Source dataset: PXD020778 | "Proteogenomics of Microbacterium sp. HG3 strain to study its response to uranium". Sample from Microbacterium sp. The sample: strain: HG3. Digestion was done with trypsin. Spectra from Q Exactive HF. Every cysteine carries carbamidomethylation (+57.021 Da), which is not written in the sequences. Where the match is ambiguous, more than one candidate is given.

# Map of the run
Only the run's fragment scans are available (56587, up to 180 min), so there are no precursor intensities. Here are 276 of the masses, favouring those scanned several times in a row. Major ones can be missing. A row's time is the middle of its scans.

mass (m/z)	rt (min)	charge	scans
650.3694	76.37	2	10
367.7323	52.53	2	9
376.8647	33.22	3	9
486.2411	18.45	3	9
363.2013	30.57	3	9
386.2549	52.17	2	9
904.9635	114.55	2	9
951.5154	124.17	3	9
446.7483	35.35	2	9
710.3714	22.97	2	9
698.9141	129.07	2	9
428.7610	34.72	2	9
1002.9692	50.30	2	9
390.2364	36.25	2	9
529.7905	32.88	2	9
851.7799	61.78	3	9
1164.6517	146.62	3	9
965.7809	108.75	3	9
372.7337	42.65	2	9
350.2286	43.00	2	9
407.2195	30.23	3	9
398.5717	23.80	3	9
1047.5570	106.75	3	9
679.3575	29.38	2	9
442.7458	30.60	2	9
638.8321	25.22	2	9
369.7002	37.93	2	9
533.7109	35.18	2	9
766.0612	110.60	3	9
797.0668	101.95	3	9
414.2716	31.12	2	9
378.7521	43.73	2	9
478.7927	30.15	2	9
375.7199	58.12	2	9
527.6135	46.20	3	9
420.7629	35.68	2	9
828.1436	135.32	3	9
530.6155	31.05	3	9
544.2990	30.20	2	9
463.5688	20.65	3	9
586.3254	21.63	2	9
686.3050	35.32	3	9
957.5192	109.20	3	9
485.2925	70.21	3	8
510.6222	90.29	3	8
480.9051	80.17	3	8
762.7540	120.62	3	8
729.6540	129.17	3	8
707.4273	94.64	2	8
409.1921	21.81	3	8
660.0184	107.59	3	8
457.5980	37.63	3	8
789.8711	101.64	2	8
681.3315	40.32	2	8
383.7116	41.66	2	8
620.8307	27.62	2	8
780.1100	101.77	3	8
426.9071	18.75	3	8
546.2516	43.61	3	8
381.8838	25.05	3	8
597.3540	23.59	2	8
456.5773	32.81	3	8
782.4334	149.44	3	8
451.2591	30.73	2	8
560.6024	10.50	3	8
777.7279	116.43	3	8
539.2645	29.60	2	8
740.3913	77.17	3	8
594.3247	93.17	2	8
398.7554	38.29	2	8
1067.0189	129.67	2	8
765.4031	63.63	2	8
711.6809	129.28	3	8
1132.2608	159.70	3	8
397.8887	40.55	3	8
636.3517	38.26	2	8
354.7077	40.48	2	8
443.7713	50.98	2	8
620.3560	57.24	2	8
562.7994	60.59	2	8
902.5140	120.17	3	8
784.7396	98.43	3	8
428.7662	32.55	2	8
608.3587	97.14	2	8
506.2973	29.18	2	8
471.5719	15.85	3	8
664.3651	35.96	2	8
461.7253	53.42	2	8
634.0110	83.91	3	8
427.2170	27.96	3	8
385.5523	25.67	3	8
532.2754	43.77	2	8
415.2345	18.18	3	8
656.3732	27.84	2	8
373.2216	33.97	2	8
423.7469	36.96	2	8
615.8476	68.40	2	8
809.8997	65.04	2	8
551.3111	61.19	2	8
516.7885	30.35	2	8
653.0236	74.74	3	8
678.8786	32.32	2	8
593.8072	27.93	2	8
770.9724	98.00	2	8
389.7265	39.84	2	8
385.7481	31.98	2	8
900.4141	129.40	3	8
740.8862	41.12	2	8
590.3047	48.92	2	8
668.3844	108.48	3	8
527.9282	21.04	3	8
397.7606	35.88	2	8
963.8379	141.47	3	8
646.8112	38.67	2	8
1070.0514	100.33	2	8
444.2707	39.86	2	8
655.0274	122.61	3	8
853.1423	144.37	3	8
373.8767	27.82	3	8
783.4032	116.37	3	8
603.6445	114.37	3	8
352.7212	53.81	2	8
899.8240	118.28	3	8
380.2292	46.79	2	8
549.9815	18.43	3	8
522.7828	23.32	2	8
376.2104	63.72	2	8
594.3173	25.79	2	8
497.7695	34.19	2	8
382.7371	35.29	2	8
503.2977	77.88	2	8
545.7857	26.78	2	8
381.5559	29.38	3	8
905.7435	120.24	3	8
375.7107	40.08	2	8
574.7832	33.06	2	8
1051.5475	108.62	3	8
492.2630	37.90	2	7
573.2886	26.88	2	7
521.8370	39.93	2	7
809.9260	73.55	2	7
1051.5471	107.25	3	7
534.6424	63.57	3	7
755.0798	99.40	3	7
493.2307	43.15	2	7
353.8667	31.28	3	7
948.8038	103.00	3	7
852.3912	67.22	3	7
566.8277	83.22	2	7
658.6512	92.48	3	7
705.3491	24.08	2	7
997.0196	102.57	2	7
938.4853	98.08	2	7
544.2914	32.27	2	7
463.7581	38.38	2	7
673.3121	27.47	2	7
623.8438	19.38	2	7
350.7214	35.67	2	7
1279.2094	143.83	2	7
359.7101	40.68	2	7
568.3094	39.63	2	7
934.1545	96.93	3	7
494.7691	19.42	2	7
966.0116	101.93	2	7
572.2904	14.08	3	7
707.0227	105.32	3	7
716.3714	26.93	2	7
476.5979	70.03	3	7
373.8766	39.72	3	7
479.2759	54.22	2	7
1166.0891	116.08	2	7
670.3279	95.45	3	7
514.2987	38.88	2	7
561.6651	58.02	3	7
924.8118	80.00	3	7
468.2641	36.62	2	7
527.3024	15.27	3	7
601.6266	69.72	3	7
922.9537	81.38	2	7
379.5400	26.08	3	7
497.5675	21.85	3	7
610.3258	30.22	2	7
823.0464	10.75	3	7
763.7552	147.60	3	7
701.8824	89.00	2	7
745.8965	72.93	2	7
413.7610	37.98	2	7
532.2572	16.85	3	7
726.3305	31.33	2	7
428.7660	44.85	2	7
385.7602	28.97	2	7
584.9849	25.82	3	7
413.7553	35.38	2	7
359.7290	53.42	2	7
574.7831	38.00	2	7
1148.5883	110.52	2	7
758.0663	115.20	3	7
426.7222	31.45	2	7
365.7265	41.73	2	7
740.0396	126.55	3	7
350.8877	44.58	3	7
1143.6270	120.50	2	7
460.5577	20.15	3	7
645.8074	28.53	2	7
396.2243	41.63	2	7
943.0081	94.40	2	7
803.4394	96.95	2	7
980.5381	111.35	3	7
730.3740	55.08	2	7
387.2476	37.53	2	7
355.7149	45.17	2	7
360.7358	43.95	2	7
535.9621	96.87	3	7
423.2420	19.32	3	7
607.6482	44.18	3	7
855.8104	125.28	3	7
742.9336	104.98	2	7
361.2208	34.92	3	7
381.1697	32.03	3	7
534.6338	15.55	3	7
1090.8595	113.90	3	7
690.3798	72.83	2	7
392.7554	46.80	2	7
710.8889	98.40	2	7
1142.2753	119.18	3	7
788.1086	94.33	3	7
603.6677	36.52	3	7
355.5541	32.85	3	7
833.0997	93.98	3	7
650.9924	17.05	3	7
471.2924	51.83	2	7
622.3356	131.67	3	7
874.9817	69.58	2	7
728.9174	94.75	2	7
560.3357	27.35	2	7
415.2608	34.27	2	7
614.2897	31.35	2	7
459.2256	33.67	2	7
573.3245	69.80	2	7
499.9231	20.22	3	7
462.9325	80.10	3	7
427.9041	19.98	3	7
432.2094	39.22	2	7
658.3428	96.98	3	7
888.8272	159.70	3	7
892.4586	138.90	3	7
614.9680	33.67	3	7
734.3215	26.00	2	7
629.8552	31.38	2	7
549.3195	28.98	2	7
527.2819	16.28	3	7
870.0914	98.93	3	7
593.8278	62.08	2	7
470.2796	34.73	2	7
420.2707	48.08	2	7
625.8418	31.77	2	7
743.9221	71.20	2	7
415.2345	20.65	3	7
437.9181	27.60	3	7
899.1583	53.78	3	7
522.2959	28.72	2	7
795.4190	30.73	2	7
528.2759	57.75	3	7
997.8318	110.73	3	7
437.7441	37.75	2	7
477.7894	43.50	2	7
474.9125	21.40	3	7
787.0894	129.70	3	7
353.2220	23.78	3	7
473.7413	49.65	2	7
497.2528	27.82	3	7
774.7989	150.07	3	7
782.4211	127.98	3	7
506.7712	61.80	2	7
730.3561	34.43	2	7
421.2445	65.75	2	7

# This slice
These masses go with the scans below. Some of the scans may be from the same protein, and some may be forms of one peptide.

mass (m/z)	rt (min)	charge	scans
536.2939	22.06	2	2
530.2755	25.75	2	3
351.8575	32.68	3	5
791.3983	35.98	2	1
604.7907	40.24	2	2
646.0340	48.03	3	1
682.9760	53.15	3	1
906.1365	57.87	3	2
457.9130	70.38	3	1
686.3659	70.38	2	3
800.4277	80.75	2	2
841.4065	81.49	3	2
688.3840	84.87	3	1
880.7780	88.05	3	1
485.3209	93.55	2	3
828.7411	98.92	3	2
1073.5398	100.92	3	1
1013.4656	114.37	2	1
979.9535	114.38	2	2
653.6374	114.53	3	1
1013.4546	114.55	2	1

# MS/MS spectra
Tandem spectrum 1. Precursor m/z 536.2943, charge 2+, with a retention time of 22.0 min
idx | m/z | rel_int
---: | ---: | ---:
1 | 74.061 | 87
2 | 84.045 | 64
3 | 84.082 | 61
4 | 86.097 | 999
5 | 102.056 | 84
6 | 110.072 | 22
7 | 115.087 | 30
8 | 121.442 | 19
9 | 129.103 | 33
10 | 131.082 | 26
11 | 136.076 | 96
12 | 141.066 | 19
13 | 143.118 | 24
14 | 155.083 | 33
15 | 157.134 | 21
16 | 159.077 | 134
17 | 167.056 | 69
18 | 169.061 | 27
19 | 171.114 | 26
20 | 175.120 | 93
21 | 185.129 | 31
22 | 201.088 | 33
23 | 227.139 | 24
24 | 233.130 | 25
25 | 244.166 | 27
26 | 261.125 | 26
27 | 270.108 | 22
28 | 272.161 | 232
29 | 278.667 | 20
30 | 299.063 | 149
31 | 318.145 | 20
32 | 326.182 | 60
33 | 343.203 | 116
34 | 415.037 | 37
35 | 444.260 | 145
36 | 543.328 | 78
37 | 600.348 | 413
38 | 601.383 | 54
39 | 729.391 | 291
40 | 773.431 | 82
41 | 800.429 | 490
Match: TGIAEGVTPAR
Estimated probability: 99%
Peaks accounted for: 74.06 a1; 84.05 imm E-H2O; 86.10 imm L/I; 102.06 imm E; 131.08 a2; 141.07 b2-H2O; 143.12 int(GI-CO); 157.13 int(IA-CO); 159.08 b2; 171.11 int(GI); 175.12 y1; 185.13 int(IA); 201.09 int(AE); 244.17 a3; 272.16 b3; 326.18 y3-NH3; 343.20 b4; 444.26 y4; 543.33 y5; 600.35 y6; 729.39 b8; 800.43 y8

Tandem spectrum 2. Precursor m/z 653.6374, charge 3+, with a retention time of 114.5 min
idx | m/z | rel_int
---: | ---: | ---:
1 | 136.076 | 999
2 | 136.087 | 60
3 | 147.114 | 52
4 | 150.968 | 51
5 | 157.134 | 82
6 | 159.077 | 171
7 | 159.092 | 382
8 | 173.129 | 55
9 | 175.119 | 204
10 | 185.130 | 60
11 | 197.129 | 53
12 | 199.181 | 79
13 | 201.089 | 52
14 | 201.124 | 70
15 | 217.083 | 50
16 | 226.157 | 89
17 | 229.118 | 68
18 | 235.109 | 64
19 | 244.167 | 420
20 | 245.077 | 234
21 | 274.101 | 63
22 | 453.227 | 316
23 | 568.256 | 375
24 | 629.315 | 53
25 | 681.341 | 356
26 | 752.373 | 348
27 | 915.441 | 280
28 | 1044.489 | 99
Match: LDGTGVWDAEYALDFMR
Estimated probability: 99%
Peaks accounted for: 136.08 imm Y; 157.13 int(AL-CO); 159.08 int(GT); 159.09 imm W; 175.12 y1; 185.13 int(AL); 201.09 int(AE); 201.12 a2; 229.12 b2; 235.11 int(YA); 453.23 y3; 568.26 y4; 681.34 y5; 752.37 y6; 915.44 y7; 1044.49 y8

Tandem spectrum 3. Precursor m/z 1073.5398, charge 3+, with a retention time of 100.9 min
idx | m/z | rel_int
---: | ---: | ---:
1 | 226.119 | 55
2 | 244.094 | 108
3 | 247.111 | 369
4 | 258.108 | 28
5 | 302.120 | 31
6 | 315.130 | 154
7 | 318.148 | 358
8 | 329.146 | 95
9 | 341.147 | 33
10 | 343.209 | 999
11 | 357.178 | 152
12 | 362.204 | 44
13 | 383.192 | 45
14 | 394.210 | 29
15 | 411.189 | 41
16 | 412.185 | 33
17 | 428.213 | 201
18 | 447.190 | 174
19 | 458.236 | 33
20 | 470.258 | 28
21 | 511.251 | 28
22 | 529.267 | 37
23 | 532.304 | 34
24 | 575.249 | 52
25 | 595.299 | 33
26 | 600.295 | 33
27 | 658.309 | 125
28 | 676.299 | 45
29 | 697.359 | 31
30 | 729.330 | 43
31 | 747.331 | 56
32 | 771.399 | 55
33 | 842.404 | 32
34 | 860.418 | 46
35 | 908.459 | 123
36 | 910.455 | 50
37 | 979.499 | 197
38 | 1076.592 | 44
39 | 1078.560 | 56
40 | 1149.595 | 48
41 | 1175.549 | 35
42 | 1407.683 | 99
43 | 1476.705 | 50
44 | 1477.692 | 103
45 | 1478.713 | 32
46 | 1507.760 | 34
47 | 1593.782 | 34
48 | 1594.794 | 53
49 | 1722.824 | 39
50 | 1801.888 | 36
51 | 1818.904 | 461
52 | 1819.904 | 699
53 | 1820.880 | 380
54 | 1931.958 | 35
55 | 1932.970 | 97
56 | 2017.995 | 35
Match: M[Oxidation]VAEQTAIANEILPGASVEEAVAHLEADPAR
Estimated probability: 99%
Peaks accounted for: 226.12 int(PGA); 244.09 int(NE); 247.11 b2; 258.11 int(EQ); 315.13 int(ANE); 318.15 b3; 329.15 int(AEQ); 343.21 y3; 357.18 int(NEI); 383.19 b4-CH4SO; 428.21 int(VAEQ); 447.19 b4; 458.24 y4; 470.26 int(NEIL); 511.25 b5-CH4SO; 529.27 y5; 575.25 b5; 658.31 y6; 676.30 b6; 729.33 b7-H2O; 747.33 b7; 771.40 y7; 842.40 b8-H2O; 860.42 b8; 908.46 y8; 979.50 y9; 1078.56 y10; 1149.60 y11; 1407.68 y13; 1478.71 b29-NH3²⁺; 1593.78 y15; 1594.79 y15+i; 1801.89 y18-NH3; 1818.90 y18; 1819.90 y18+i; 1931.96 y19

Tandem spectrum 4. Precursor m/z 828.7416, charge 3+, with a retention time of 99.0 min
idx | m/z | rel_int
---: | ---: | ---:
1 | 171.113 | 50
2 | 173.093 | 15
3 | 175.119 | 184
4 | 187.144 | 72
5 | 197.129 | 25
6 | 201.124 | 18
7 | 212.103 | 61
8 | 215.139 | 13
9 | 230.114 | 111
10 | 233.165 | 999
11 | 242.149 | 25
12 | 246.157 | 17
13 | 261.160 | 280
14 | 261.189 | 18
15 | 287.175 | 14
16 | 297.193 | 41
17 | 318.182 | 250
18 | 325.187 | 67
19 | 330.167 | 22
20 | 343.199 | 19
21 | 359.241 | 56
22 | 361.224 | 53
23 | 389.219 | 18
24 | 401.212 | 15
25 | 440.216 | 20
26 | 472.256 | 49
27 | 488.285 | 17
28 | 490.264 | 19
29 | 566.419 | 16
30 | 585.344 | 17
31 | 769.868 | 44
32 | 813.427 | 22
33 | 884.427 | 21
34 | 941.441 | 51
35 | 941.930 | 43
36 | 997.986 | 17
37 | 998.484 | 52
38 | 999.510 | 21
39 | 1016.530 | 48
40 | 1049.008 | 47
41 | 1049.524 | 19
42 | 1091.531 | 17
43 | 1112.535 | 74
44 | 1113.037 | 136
Match: FLGATIDLDETYEWGREELAR
Estimated probability: 99%
Peaks accounted for: 171.11 int(LG); 173.09 int(AT); 175.12 y1; 187.14 int(TI-CO); 197.13 int(TI-H2O); 212.10 int(GAT-H2O); 215.14 int(TI); 230.11 int(GAT); 233.17 a2; 242.15 int(LGA); 246.16 y2; 261.16 b2; 318.18 b3; 330.17 int(TID); 343.20 int(LGAT); 359.24 y3; 361.22 a4; 389.22 b4; 472.26 b5-H2O; 488.29 y4; 490.26 b5; 585.34 b6-H2O; 769.87 y12²⁺; 813.43 y7-NH3; 941.44 y15²⁺; 997.99 y16²⁺; 999.51 y8-NH3; 1016.53 y8; 1112.54 y19²⁺; 1113.04 y19²⁺+i

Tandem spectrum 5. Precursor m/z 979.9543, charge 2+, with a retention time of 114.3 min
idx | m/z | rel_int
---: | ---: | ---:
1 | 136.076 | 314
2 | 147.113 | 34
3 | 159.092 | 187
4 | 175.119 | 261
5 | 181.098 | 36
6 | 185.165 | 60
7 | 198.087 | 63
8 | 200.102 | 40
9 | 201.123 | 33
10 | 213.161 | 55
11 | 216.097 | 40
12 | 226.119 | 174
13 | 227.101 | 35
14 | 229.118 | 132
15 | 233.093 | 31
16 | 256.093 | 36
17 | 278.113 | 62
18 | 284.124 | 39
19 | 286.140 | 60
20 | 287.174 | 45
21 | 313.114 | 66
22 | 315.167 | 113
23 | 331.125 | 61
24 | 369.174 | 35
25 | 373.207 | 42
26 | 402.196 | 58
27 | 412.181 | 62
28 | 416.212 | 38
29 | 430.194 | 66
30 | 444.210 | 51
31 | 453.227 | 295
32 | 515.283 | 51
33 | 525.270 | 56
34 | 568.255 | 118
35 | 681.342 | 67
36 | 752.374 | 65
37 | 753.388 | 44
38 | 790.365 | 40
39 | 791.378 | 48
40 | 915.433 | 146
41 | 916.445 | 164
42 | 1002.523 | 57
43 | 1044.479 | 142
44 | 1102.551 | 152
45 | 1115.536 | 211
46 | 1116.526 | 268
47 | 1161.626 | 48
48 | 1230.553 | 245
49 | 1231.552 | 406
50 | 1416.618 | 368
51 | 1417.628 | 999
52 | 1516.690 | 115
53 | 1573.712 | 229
The same neutral mass as scan 2, at another charge and at about the same time. Recurring here: scan 2's b2, y1, y3, y4, y5 and y6.
Match: LDGTGVWDAEYALDFMR
Estimated probability: 99%
Peaks accounted for: 136.08 imm Y; 159.09 imm W; 175.12 y1; 198.09 int(GTG-H2O); 201.12 a2; 216.10 int(GTG); 229.12 b2; 286.14 b3; 315.17 int(GTGV); 331.13 int(DGTG); 369.17 b4-H2O; 416.21 a5; 444.21 b5; 453.23 y3; 525.27 b6-H2O; 568.26 y4; 681.34 y5; 752.37 y6; 915.43 b9; 1044.48 b10; 1115.54 y9; 1230.55 y10; 1416.62 y11

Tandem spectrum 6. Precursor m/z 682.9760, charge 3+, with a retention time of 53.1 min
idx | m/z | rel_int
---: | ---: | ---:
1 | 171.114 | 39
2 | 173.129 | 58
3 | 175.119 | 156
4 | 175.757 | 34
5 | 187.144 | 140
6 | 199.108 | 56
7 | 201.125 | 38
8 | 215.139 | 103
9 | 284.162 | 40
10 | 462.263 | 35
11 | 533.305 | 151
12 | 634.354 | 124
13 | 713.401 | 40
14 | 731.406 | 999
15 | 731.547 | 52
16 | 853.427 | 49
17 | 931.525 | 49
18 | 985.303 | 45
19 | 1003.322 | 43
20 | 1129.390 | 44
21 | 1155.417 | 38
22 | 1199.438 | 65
Match: no peptide assigned

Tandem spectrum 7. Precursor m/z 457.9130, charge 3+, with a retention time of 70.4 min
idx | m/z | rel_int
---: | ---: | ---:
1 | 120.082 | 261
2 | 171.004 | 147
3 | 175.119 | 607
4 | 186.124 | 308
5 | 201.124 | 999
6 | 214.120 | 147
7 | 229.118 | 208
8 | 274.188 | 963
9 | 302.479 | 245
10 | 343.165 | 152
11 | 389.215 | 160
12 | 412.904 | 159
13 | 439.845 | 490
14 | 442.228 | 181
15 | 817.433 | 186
Match: DLNVIASAAQDVR
Estimated probability: 99%
Peaks accounted for: 175.12 y1; 186.12 int(NV-CO); 201.12 a2; 214.12 int(NV); 229.12 b2; 274.19 y2; 343.17 b3; 389.22 y3; 442.23 b4

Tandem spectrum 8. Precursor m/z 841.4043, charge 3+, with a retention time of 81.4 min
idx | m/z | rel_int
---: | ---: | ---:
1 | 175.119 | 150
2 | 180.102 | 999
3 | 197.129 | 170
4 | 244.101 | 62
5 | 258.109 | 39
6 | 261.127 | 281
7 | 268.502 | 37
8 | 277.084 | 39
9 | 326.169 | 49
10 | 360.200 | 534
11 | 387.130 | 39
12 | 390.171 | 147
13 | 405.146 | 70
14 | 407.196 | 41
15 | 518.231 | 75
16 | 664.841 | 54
Match: LM[Oxidation]EQLGYLDDPADRLGMLDGQR
Estimated probability: 90%
Peaks accounted for: 175.12 y1; 197.13 b2-CH4SO; 258.11 int(EQ); 261.13 b2; 277.08 int(M[Oxidation]E); 326.17 b3-CH4SO; 360.20 y3; 390.17 b3; 405.15 int(M[Oxidation]EQ); 518.23 b4; 664.84 y12²⁺

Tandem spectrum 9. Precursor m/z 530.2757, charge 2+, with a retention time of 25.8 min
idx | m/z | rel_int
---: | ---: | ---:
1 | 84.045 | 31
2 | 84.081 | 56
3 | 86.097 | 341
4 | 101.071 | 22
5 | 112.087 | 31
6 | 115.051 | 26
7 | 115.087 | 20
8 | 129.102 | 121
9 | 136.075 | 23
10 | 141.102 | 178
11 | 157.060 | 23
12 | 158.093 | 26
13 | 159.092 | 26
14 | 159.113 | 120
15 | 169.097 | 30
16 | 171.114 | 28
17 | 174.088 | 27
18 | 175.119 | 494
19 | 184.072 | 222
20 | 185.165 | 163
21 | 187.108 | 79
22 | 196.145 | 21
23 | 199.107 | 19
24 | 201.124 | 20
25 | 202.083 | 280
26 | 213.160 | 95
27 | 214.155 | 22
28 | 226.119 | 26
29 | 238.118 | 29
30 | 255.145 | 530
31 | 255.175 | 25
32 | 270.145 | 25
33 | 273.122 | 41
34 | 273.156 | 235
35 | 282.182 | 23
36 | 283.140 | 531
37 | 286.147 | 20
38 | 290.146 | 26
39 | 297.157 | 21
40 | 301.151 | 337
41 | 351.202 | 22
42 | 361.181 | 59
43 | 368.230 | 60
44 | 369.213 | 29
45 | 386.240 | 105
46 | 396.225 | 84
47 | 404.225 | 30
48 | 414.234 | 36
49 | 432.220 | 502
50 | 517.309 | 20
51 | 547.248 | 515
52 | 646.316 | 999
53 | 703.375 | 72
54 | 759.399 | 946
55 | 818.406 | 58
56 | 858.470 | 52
Match: GGSVIVDAADR
Estimated probability: 99%
Peaks accounted for: 86.10 imm L/I; 112.09 imm R-NH3; 115.05 b2; 158.09 y1-NH3; 159.11 int(SV-CO); 169.10 int(SV-H2O); 174.09 a3; 175.12 y1; 184.07 b3-H2O; 185.17 int(VI-CO); 187.11 int(SV); 202.08 b3; 213.16 int(VI); 273.12 y2-NH3; 273.16 a4; 283.14 b4-H2O; 290.15 y2; 301.15 b4; 361.18 y3; 386.24 a5; 396.23 b5-H2O; 414.23 b5; 432.22 y4; 547.25 y5; 646.32 y6; 759.40 y7; 858.47 y8
Likely also present: QLDDAITQR/2 at m/z 530.28, with 404.23 y3; 517.31 y4; 703.38 y6; 818.41 y7

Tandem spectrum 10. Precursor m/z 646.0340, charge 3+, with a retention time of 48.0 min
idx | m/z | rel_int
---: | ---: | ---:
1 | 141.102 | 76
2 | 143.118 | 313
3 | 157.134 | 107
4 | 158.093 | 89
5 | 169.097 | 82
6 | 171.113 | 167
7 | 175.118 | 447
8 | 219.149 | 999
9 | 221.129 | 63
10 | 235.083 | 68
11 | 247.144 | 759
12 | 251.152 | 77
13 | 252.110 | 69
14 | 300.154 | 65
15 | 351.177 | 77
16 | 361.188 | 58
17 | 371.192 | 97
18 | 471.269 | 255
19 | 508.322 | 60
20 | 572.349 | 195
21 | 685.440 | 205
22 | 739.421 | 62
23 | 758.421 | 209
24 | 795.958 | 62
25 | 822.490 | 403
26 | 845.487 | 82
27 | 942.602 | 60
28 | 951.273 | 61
Match: VFVNHLAQLRPLSSAQR
Estimated probability: 90%
Peaks accounted for: 158.09 y1-NH3; 175.12 y1; 219.15 a2; 247.14 b2; 251.15 int(HL); 252.11 int(NH); 361.19 int(FVN); 371.19 y7-NH3²⁺; 758.42 y7; 795.96 y14²⁺; 845.49 y15²⁺

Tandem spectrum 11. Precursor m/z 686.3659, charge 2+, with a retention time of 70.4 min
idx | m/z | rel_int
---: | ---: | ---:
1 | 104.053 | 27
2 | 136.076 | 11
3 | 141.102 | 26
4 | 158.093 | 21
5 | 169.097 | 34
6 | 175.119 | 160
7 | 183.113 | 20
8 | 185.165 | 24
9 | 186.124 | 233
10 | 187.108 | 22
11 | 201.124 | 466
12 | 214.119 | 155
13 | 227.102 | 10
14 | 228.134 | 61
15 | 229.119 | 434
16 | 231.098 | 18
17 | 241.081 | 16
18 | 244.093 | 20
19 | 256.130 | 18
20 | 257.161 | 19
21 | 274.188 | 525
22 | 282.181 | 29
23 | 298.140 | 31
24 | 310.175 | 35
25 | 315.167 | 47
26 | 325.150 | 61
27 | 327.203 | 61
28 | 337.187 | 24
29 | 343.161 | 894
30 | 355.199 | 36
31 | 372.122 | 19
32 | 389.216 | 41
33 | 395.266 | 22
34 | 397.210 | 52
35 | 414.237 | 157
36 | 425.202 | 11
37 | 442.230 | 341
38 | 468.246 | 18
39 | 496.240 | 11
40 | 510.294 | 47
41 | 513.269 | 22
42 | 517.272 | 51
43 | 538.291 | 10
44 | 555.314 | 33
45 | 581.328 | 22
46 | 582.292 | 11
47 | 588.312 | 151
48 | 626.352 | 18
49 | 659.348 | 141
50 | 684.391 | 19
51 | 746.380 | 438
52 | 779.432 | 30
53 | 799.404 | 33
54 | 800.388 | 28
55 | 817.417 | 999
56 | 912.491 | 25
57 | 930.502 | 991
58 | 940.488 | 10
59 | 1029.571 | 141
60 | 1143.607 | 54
Same neutral mass as scan 7, in a different charge state and at about the same time. Shared peaks include scan 7's b2, b3, b4, y1, y2 and y3.
Match: DLNVIASAAQDVR
Estimated probability: 99%
Peaks accounted for: 158.09 y1-NH3; 175.12 y1; 186.12 int(NV-CO); 201.12 a2; 214.12 int(NV); 228.13 int(LN); 229.12 b2; 244.09 int(QD); 257.16 y2-NH3; 274.19 y2; 315.17 a3; 325.15 b3-H2O; 327.20 int(LNV); 343.16 b3; 389.22 y3; 414.24 a4; 425.20 b4-NH3; 442.23 b4; 517.27 y4; 538.29 b5-NH3; 555.31 b5; 588.31 y5; 626.35 b6; 659.35 y6; 746.38 y7; 799.40 y8-H2O; 800.39 y8-NH3; 817.42 y8; 912.49 y9-H2O; 930.50 y9; 1029.57 y10; 1143.61 y11

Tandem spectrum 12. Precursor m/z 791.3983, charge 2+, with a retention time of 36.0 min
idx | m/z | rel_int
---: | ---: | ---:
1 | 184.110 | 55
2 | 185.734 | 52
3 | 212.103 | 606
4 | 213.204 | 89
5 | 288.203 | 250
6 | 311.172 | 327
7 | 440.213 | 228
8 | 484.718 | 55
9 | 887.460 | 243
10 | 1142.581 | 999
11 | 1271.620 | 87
Match: PNVEPSAPASAASDLR
Estimated probability: 90%
Peaks accounted for: 184.11 a2; 212.10 b2; 288.20 y2; 311.17 b3; 440.21 b4; 887.46 y9; 1142.58 y12; 1271.62 y13

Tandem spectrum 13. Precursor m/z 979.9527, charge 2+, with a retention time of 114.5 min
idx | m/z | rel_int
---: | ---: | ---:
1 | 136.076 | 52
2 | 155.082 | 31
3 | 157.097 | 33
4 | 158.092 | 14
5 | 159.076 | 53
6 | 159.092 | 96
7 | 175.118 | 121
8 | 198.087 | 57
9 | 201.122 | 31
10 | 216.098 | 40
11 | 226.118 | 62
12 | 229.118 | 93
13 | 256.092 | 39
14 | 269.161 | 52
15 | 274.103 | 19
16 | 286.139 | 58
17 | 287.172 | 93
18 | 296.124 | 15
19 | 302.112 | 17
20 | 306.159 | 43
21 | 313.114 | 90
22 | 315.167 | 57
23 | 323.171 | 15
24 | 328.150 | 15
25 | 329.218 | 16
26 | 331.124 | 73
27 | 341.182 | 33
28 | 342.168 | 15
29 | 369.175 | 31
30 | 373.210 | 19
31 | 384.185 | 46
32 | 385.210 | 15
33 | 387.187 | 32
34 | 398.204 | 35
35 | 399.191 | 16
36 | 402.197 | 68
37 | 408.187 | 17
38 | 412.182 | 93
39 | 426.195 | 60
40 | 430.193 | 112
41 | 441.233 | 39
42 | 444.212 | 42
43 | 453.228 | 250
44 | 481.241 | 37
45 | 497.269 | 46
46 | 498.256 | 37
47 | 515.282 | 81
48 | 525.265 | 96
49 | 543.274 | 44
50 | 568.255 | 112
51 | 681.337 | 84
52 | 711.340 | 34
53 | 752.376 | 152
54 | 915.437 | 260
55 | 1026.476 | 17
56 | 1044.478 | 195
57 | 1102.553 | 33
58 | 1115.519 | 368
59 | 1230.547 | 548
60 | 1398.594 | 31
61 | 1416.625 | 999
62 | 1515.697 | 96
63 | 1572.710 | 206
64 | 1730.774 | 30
Same neutral mass as scan 2, at another charge and at about the same time. Shared peaks include scan 2's b2, y1, y3, y4, y5 and y6.
Match: LDGTGVWDAEYALDFMR
Estimated probability: 99%
Peaks accounted for: 136.08 imm Y; 157.10 int(GV); 158.09 y1-NH3; 159.08 int(GT); 159.09 imm W; 175.12 y1; 198.09 int(GTG-H2O); 201.12 a2; 216.10 int(GTG); 229.12 b2; 256.09 int(DGT-H2O); 274.10 int(DGT); 286.14 b3; 302.11 int(WD); 306.16 y2; 315.17 int(GTGV); 331.12 int(DGTG); 369.18 b4-H2O; 387.19 b4; 426.20 b5-H2O; 444.21 b5; 453.23 y3; 515.28 a6; 525.27 b6-H2O; 543.27 b6; 568.26 y4; 681.34 y5; 711.34 b7-H2O; 752.38 y6; 1026.48 y8-H2O; 1115.52 y9; 1230.55 y10; 1416.63 y11; 1515.70 y12; 1572.71 y13; 1730.77 y15

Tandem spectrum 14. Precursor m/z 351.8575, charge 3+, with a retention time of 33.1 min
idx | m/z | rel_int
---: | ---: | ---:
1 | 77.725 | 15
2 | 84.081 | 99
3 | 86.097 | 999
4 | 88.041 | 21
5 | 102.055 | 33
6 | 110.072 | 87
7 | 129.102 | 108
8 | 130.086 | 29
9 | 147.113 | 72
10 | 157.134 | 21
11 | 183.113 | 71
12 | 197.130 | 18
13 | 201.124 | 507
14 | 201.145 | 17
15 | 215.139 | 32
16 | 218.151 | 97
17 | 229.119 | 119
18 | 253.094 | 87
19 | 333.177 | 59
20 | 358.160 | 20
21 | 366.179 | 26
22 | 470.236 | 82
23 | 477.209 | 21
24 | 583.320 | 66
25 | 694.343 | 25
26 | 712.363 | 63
Match: LDLELHDAK
Estimated probability: 99%
Peaks accounted for: 84.08 imm K-NH3; 86.10 imm L/I; 88.04 imm D; 102.06 imm E; 110.07 imm H; 129.10 y1-H2O; 130.09 y1-NH3; 147.11 y1; 201.12 a2; 218.15 y2; 229.12 b2; 253.09 int(HD); 333.18 y3; 358.16 int(DLE); 366.18 int(LHD); 470.24 y4; 583.32 y5; 712.36 y6

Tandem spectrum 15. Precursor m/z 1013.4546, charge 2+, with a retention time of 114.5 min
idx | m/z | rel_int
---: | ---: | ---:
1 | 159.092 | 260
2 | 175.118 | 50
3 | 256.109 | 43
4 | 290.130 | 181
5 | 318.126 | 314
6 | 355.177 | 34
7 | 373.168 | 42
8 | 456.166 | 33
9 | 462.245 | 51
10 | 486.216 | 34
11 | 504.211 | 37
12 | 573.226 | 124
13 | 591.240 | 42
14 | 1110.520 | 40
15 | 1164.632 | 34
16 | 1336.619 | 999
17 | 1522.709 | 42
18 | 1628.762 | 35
Match: MWWSVPEGVTEFDTWR
Estimated probability: 90%
Peaks accounted for: 159.09 imm W; 175.12 y1; 290.13 a2; 318.13 b2; 373.17 int(WW); 462.25 y3; 504.21 b3; 573.23 b4-H2O; 591.24 b4; 1110.52 y9; 1336.62 y11; 1522.71 y13

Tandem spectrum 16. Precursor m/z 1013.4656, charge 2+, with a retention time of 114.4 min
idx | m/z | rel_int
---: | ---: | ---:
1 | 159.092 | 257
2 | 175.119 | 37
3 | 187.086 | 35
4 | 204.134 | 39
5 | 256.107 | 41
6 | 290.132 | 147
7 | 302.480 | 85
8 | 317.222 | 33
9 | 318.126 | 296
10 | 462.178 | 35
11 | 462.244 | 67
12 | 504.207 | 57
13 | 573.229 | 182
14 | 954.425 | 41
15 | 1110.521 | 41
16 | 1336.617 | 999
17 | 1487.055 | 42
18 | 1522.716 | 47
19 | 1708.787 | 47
The same precursor as scan 15 and at about the same time. Recurring here: scan 15's b2, b3, y1, y3, y9, y11 and y13.
Match: MWWSVPEGVTEFDTWR
Estimated probability: 90%
Peaks accounted for: 159.09 imm W; 175.12 y1; 290.13 a2; 318.13 b2; 462.24 y3; 504.21 b3; 573.23 b4-H2O; 954.43 y7; 1110.52 y9; 1336.62 y11; 1522.72 y13; 1708.79 y14

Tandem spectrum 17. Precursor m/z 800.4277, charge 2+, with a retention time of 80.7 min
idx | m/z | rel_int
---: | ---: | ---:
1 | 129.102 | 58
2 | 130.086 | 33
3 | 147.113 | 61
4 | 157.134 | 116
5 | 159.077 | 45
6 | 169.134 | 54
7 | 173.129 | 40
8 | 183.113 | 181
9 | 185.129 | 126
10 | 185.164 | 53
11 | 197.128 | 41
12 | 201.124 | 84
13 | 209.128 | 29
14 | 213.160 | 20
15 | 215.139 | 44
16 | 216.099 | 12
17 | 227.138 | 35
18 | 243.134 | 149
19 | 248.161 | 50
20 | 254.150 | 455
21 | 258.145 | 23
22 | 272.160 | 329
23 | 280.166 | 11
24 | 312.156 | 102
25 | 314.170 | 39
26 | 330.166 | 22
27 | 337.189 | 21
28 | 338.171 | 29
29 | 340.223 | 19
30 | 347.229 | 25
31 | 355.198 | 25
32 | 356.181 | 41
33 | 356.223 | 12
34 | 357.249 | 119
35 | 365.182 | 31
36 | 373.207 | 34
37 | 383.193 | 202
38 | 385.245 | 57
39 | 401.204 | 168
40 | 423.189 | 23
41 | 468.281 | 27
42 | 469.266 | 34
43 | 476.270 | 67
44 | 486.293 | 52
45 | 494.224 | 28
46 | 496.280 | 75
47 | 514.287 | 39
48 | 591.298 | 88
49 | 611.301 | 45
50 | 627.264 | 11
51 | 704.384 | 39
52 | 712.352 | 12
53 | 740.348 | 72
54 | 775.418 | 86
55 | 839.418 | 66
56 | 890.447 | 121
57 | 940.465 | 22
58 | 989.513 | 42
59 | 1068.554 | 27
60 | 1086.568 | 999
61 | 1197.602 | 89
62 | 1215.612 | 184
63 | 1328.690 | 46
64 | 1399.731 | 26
Match: LSALEPVDAIDEVTK
Estimated probability: 99%
Peaks accounted for: 129.10 y1-H2O; 130.09 y1-NH3; 147.11 y1; 157.13 int(AL-CO); 159.08 int(SA); 169.13 int(PV-CO); 173.13 a2; 183.11 b2-H2O; 185.13 int(AL); 197.13 int(PV); 201.12 b2; 215.14 int(LE-CO); 243.13 int(LE); 248.16 y2; 254.15 b3-H2O; 272.16 b3; 312.16 int(PVD); 314.17 int(ALE); 330.17 int(EVT); 347.23 y3; 357.25 a4; 383.19 int(PVDA); 385.25 b4; 401.20 int(SALE); 476.27 y4; 486.29 a5; 496.28 b5-H2O; 514.29 b5; 591.30 y5; 611.30 int(PVDAID); 704.38 y6; 775.42 y7; 890.45 y8; 989.51 y9; 1068.55 y10-H2O; 1086.57 y10; 1197.60 y11-H2O; 1215.61 y11; 1328.69 y12; 1399.73 y13

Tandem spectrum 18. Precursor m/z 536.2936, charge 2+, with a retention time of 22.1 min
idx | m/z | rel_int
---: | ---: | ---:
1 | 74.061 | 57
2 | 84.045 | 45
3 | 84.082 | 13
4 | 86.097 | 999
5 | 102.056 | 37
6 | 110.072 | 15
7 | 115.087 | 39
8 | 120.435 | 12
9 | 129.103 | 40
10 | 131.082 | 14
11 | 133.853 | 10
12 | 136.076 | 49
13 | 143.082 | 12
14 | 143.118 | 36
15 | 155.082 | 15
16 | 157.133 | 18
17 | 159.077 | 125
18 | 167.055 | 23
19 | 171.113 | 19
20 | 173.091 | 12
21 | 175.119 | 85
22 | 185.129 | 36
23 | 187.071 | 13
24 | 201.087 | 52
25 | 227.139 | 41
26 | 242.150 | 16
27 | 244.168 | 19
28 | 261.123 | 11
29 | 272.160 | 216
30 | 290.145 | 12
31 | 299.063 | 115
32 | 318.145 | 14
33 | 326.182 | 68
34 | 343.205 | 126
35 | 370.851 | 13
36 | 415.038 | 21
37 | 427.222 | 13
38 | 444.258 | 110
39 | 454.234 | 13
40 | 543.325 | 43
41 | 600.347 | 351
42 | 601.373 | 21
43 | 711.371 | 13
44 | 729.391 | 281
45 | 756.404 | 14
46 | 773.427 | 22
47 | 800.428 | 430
The same precursor as scan 1 and at about the same time. Shared peaks include scan 1's b2, b3, y1, y4, y5, y6 and y8.
Match: TGIAEGVTPAR
Estimated probability: 99%
Peaks accounted for: 74.06 a1; 84.05 imm E-H2O; 86.10 imm L/I; 102.06 imm E; 131.08 a2; 143.12 int(GI-CO); 157.13 int(IA-CO); 159.08 b2; 171.11 int(GI); 173.09 int(AE-CO); 175.12 y1; 185.13 int(IA); 187.07 int(EG); 201.09 int(AE); 242.15 int(GIA); 244.17 a3; 272.16 b3; 326.18 y3-NH3; 444.26 y4; 454.23 b5-H2O; 543.33 y5; 600.35 y6; 711.37 b8-H2O; 800.43 y8

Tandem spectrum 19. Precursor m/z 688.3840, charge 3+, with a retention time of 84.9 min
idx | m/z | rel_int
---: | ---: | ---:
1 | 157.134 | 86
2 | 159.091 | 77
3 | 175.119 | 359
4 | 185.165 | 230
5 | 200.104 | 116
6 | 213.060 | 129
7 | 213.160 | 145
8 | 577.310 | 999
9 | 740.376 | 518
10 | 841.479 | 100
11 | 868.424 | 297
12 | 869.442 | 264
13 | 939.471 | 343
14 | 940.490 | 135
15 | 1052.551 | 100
Match: VLTQLTGQVALAQYPSFAR
Estimated probability: 90%
Peaks accounted for: 175.12 y1; 185.17 a2; 200.10 int(AQ); 213.16 b2; 577.31 y5; 740.38 y6; 841.48 b8; 868.42 y7; 939.47 y8; 1052.55 y9

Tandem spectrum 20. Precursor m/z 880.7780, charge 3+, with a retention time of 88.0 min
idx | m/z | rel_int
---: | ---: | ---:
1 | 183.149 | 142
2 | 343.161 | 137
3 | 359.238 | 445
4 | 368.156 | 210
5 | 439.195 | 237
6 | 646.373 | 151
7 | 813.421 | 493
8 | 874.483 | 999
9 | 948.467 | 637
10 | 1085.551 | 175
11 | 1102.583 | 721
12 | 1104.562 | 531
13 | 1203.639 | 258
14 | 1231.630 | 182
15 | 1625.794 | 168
Match: RFLGATIDLDETYEWGREELAR
Estimated probability: 60%
Peaks accounted for: 359.24 y3; 646.37 b6; 813.42 y7-NH3; 874.48 b8; 1085.55 b10-NH3; 1102.58 b10; 1203.64 a11; 1231.63 b11

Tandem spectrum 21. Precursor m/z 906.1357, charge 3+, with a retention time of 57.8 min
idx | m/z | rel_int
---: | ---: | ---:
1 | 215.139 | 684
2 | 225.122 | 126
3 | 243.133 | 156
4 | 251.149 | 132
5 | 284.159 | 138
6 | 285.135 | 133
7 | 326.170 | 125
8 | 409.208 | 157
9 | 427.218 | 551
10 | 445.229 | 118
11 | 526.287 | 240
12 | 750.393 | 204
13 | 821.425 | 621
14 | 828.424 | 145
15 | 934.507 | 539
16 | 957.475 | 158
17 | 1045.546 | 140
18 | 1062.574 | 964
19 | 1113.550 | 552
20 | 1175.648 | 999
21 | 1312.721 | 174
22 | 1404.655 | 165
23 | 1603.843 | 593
Match: ELTTVFHEGVPGHHLQIAQAVYNR
Estimated probability: 90%
Peaks accounted for: 215.14 a2; 225.12 b2-H2O; 243.13 b2; 251.15 int(HL); 285.14 int(FH); 326.17 b3-H2O; 427.22 b4-H2O; 445.23 b4; 526.29 b5-H2O; 750.39 y6; 821.43 y7; 828.42 b7; 934.51 y8; 957.48 b8; 1045.55 y9-NH3; 1062.57 y9; 1113.55 b10; 1175.65 y10; 1312.72 y11; 1603.84 y14

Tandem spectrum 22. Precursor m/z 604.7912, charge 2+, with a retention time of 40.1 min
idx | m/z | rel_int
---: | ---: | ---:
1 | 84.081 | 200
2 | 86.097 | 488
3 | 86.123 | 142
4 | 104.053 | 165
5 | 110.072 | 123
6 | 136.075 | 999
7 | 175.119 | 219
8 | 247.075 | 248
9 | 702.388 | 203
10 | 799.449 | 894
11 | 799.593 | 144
Match: MDYPSNLAAAR
Estimated probability: 90%
Peaks accounted for: 86.10 imm L/I; 104.05 imm M; 136.08 imm Y; 175.12 y1; 247.08 b2; 702.39 y7; 799.45 y8

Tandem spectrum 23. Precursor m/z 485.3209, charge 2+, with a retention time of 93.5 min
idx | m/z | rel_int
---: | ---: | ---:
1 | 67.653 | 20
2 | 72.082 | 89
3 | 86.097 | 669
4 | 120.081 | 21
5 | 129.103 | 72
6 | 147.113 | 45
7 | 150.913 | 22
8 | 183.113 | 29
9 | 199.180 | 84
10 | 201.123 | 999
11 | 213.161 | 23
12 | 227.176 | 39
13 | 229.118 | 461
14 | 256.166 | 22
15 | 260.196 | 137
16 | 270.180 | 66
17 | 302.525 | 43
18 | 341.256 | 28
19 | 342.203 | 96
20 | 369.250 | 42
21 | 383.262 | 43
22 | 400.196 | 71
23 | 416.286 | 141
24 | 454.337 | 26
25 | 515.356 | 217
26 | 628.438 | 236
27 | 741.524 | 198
Match: DLLLVGVLK
Estimated probability: 99%
Peaks accounted for: 72.08 imm V; 86.10 imm L/I; 129.10 y1-H2O; 147.11 y1; 199.18 int(LL-CO); 201.12 a2; 213.16 int(LV); 227.18 int(LL); 229.12 b2; 256.17 int(VGV); 260.20 y2; 270.18 int(LVG); 341.26 y3-H2O; 342.20 b3; 369.25 int(LVGV); 416.29 y4; 515.36 y5; 628.44 y6; 741.52 y7

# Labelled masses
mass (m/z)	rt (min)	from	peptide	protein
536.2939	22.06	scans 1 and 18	TGIAEGVTPAR	DUF885 domain-containing protein (A0A4Y4B987)
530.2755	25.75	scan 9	GGSVIVDAADR	ATP-binding cassette domain-containing protein (A0AAJ6AMQ3)
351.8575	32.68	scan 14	LDLELHDAK	DUF885 domain-containing protein (A0A4Y4B987)
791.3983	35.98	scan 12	PNVEPSAPASAASDLR	-
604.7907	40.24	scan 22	MDYPSNLAAAR	hrcA
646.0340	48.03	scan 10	VFVNHLAQLRPLSSAQR	hrcA
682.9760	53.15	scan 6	unknown	-
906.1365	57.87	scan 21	ELTTVFHEGVPGHHLQIAQAVYNR	DUF885 domain-containing protein (A0A4Y4B987)
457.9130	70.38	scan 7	DLNVIASAAQDVR	DUF885 domain-containing protein (A0A4Y4B987)
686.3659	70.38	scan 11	DLNVIASAAQDVR	DUF885 domain-containing protein (A0A4Y4B987)
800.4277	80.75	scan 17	LSALEPVDAIDEVTK	DUF885 domain-containing protein (A0A4Y4B987)
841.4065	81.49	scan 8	LM[Oxidation]EQLGYLDDPADRLGMLDGQR	DUF885 domain-containing protein (A0A4Y4B987)
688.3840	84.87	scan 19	VLTQLTGQVALAQYPSFAR	hrcA
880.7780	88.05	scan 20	RFLGATIDLDETYEWGREELAR (uncertain)	DUF885 domain-containing protein (A0A4Y4B987), if the peptide is right
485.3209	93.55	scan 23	DLLLVGVLK	-
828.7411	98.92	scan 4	FLGATIDLDETYEWGREELAR	DUF885 domain-containing protein (A0A4Y4B987)
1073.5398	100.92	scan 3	M[Oxidation]VAEQTAIANEILPGASVEEAVAHLEADPAR	DUF885 domain-containing protein (A0A4Y4B987)
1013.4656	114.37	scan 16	MWWSVPEGVTEFDTWR	DUF885 domain-containing protein (A0A4Y4B987)
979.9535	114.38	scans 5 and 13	LDGTGVWDAEYALDFMR	DUF885 domain-containing protein (A0A4Y4B987)
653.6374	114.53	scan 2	LDGTGVWDAEYALDFMR	DUF885 domain-containing protein (A0A4Y4B987)
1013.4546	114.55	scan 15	MWWSVPEGVTEFDTWR	DUF885 domain-containing protein (A0A4Y4B987)

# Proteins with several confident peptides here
- Scans 1, 2, 3, 4, 5, 7, 8, 11, 13, 14, 15, 16, 17, 18 and 21: 10 peptides of DUF885 domain-containing protein (MLI01_18650, A0A4Y4B987, Microbacterium maritypicum). These scans cover residues 64-78, 87-95, 100-112, 149-159, 245-296, 360-399, 426-447 and 466-482 of its 558 residues. Scan 20 may belong here too.
- Scans 10, 19 and 22: 3 peptides of Heat-inducible transcription repressor HrcA (hrcA, A0AAJ5VDX5, Microbacterium maritypicum). These scans cover residues 73-89, 112-130 and 316-326 of its 343 residues.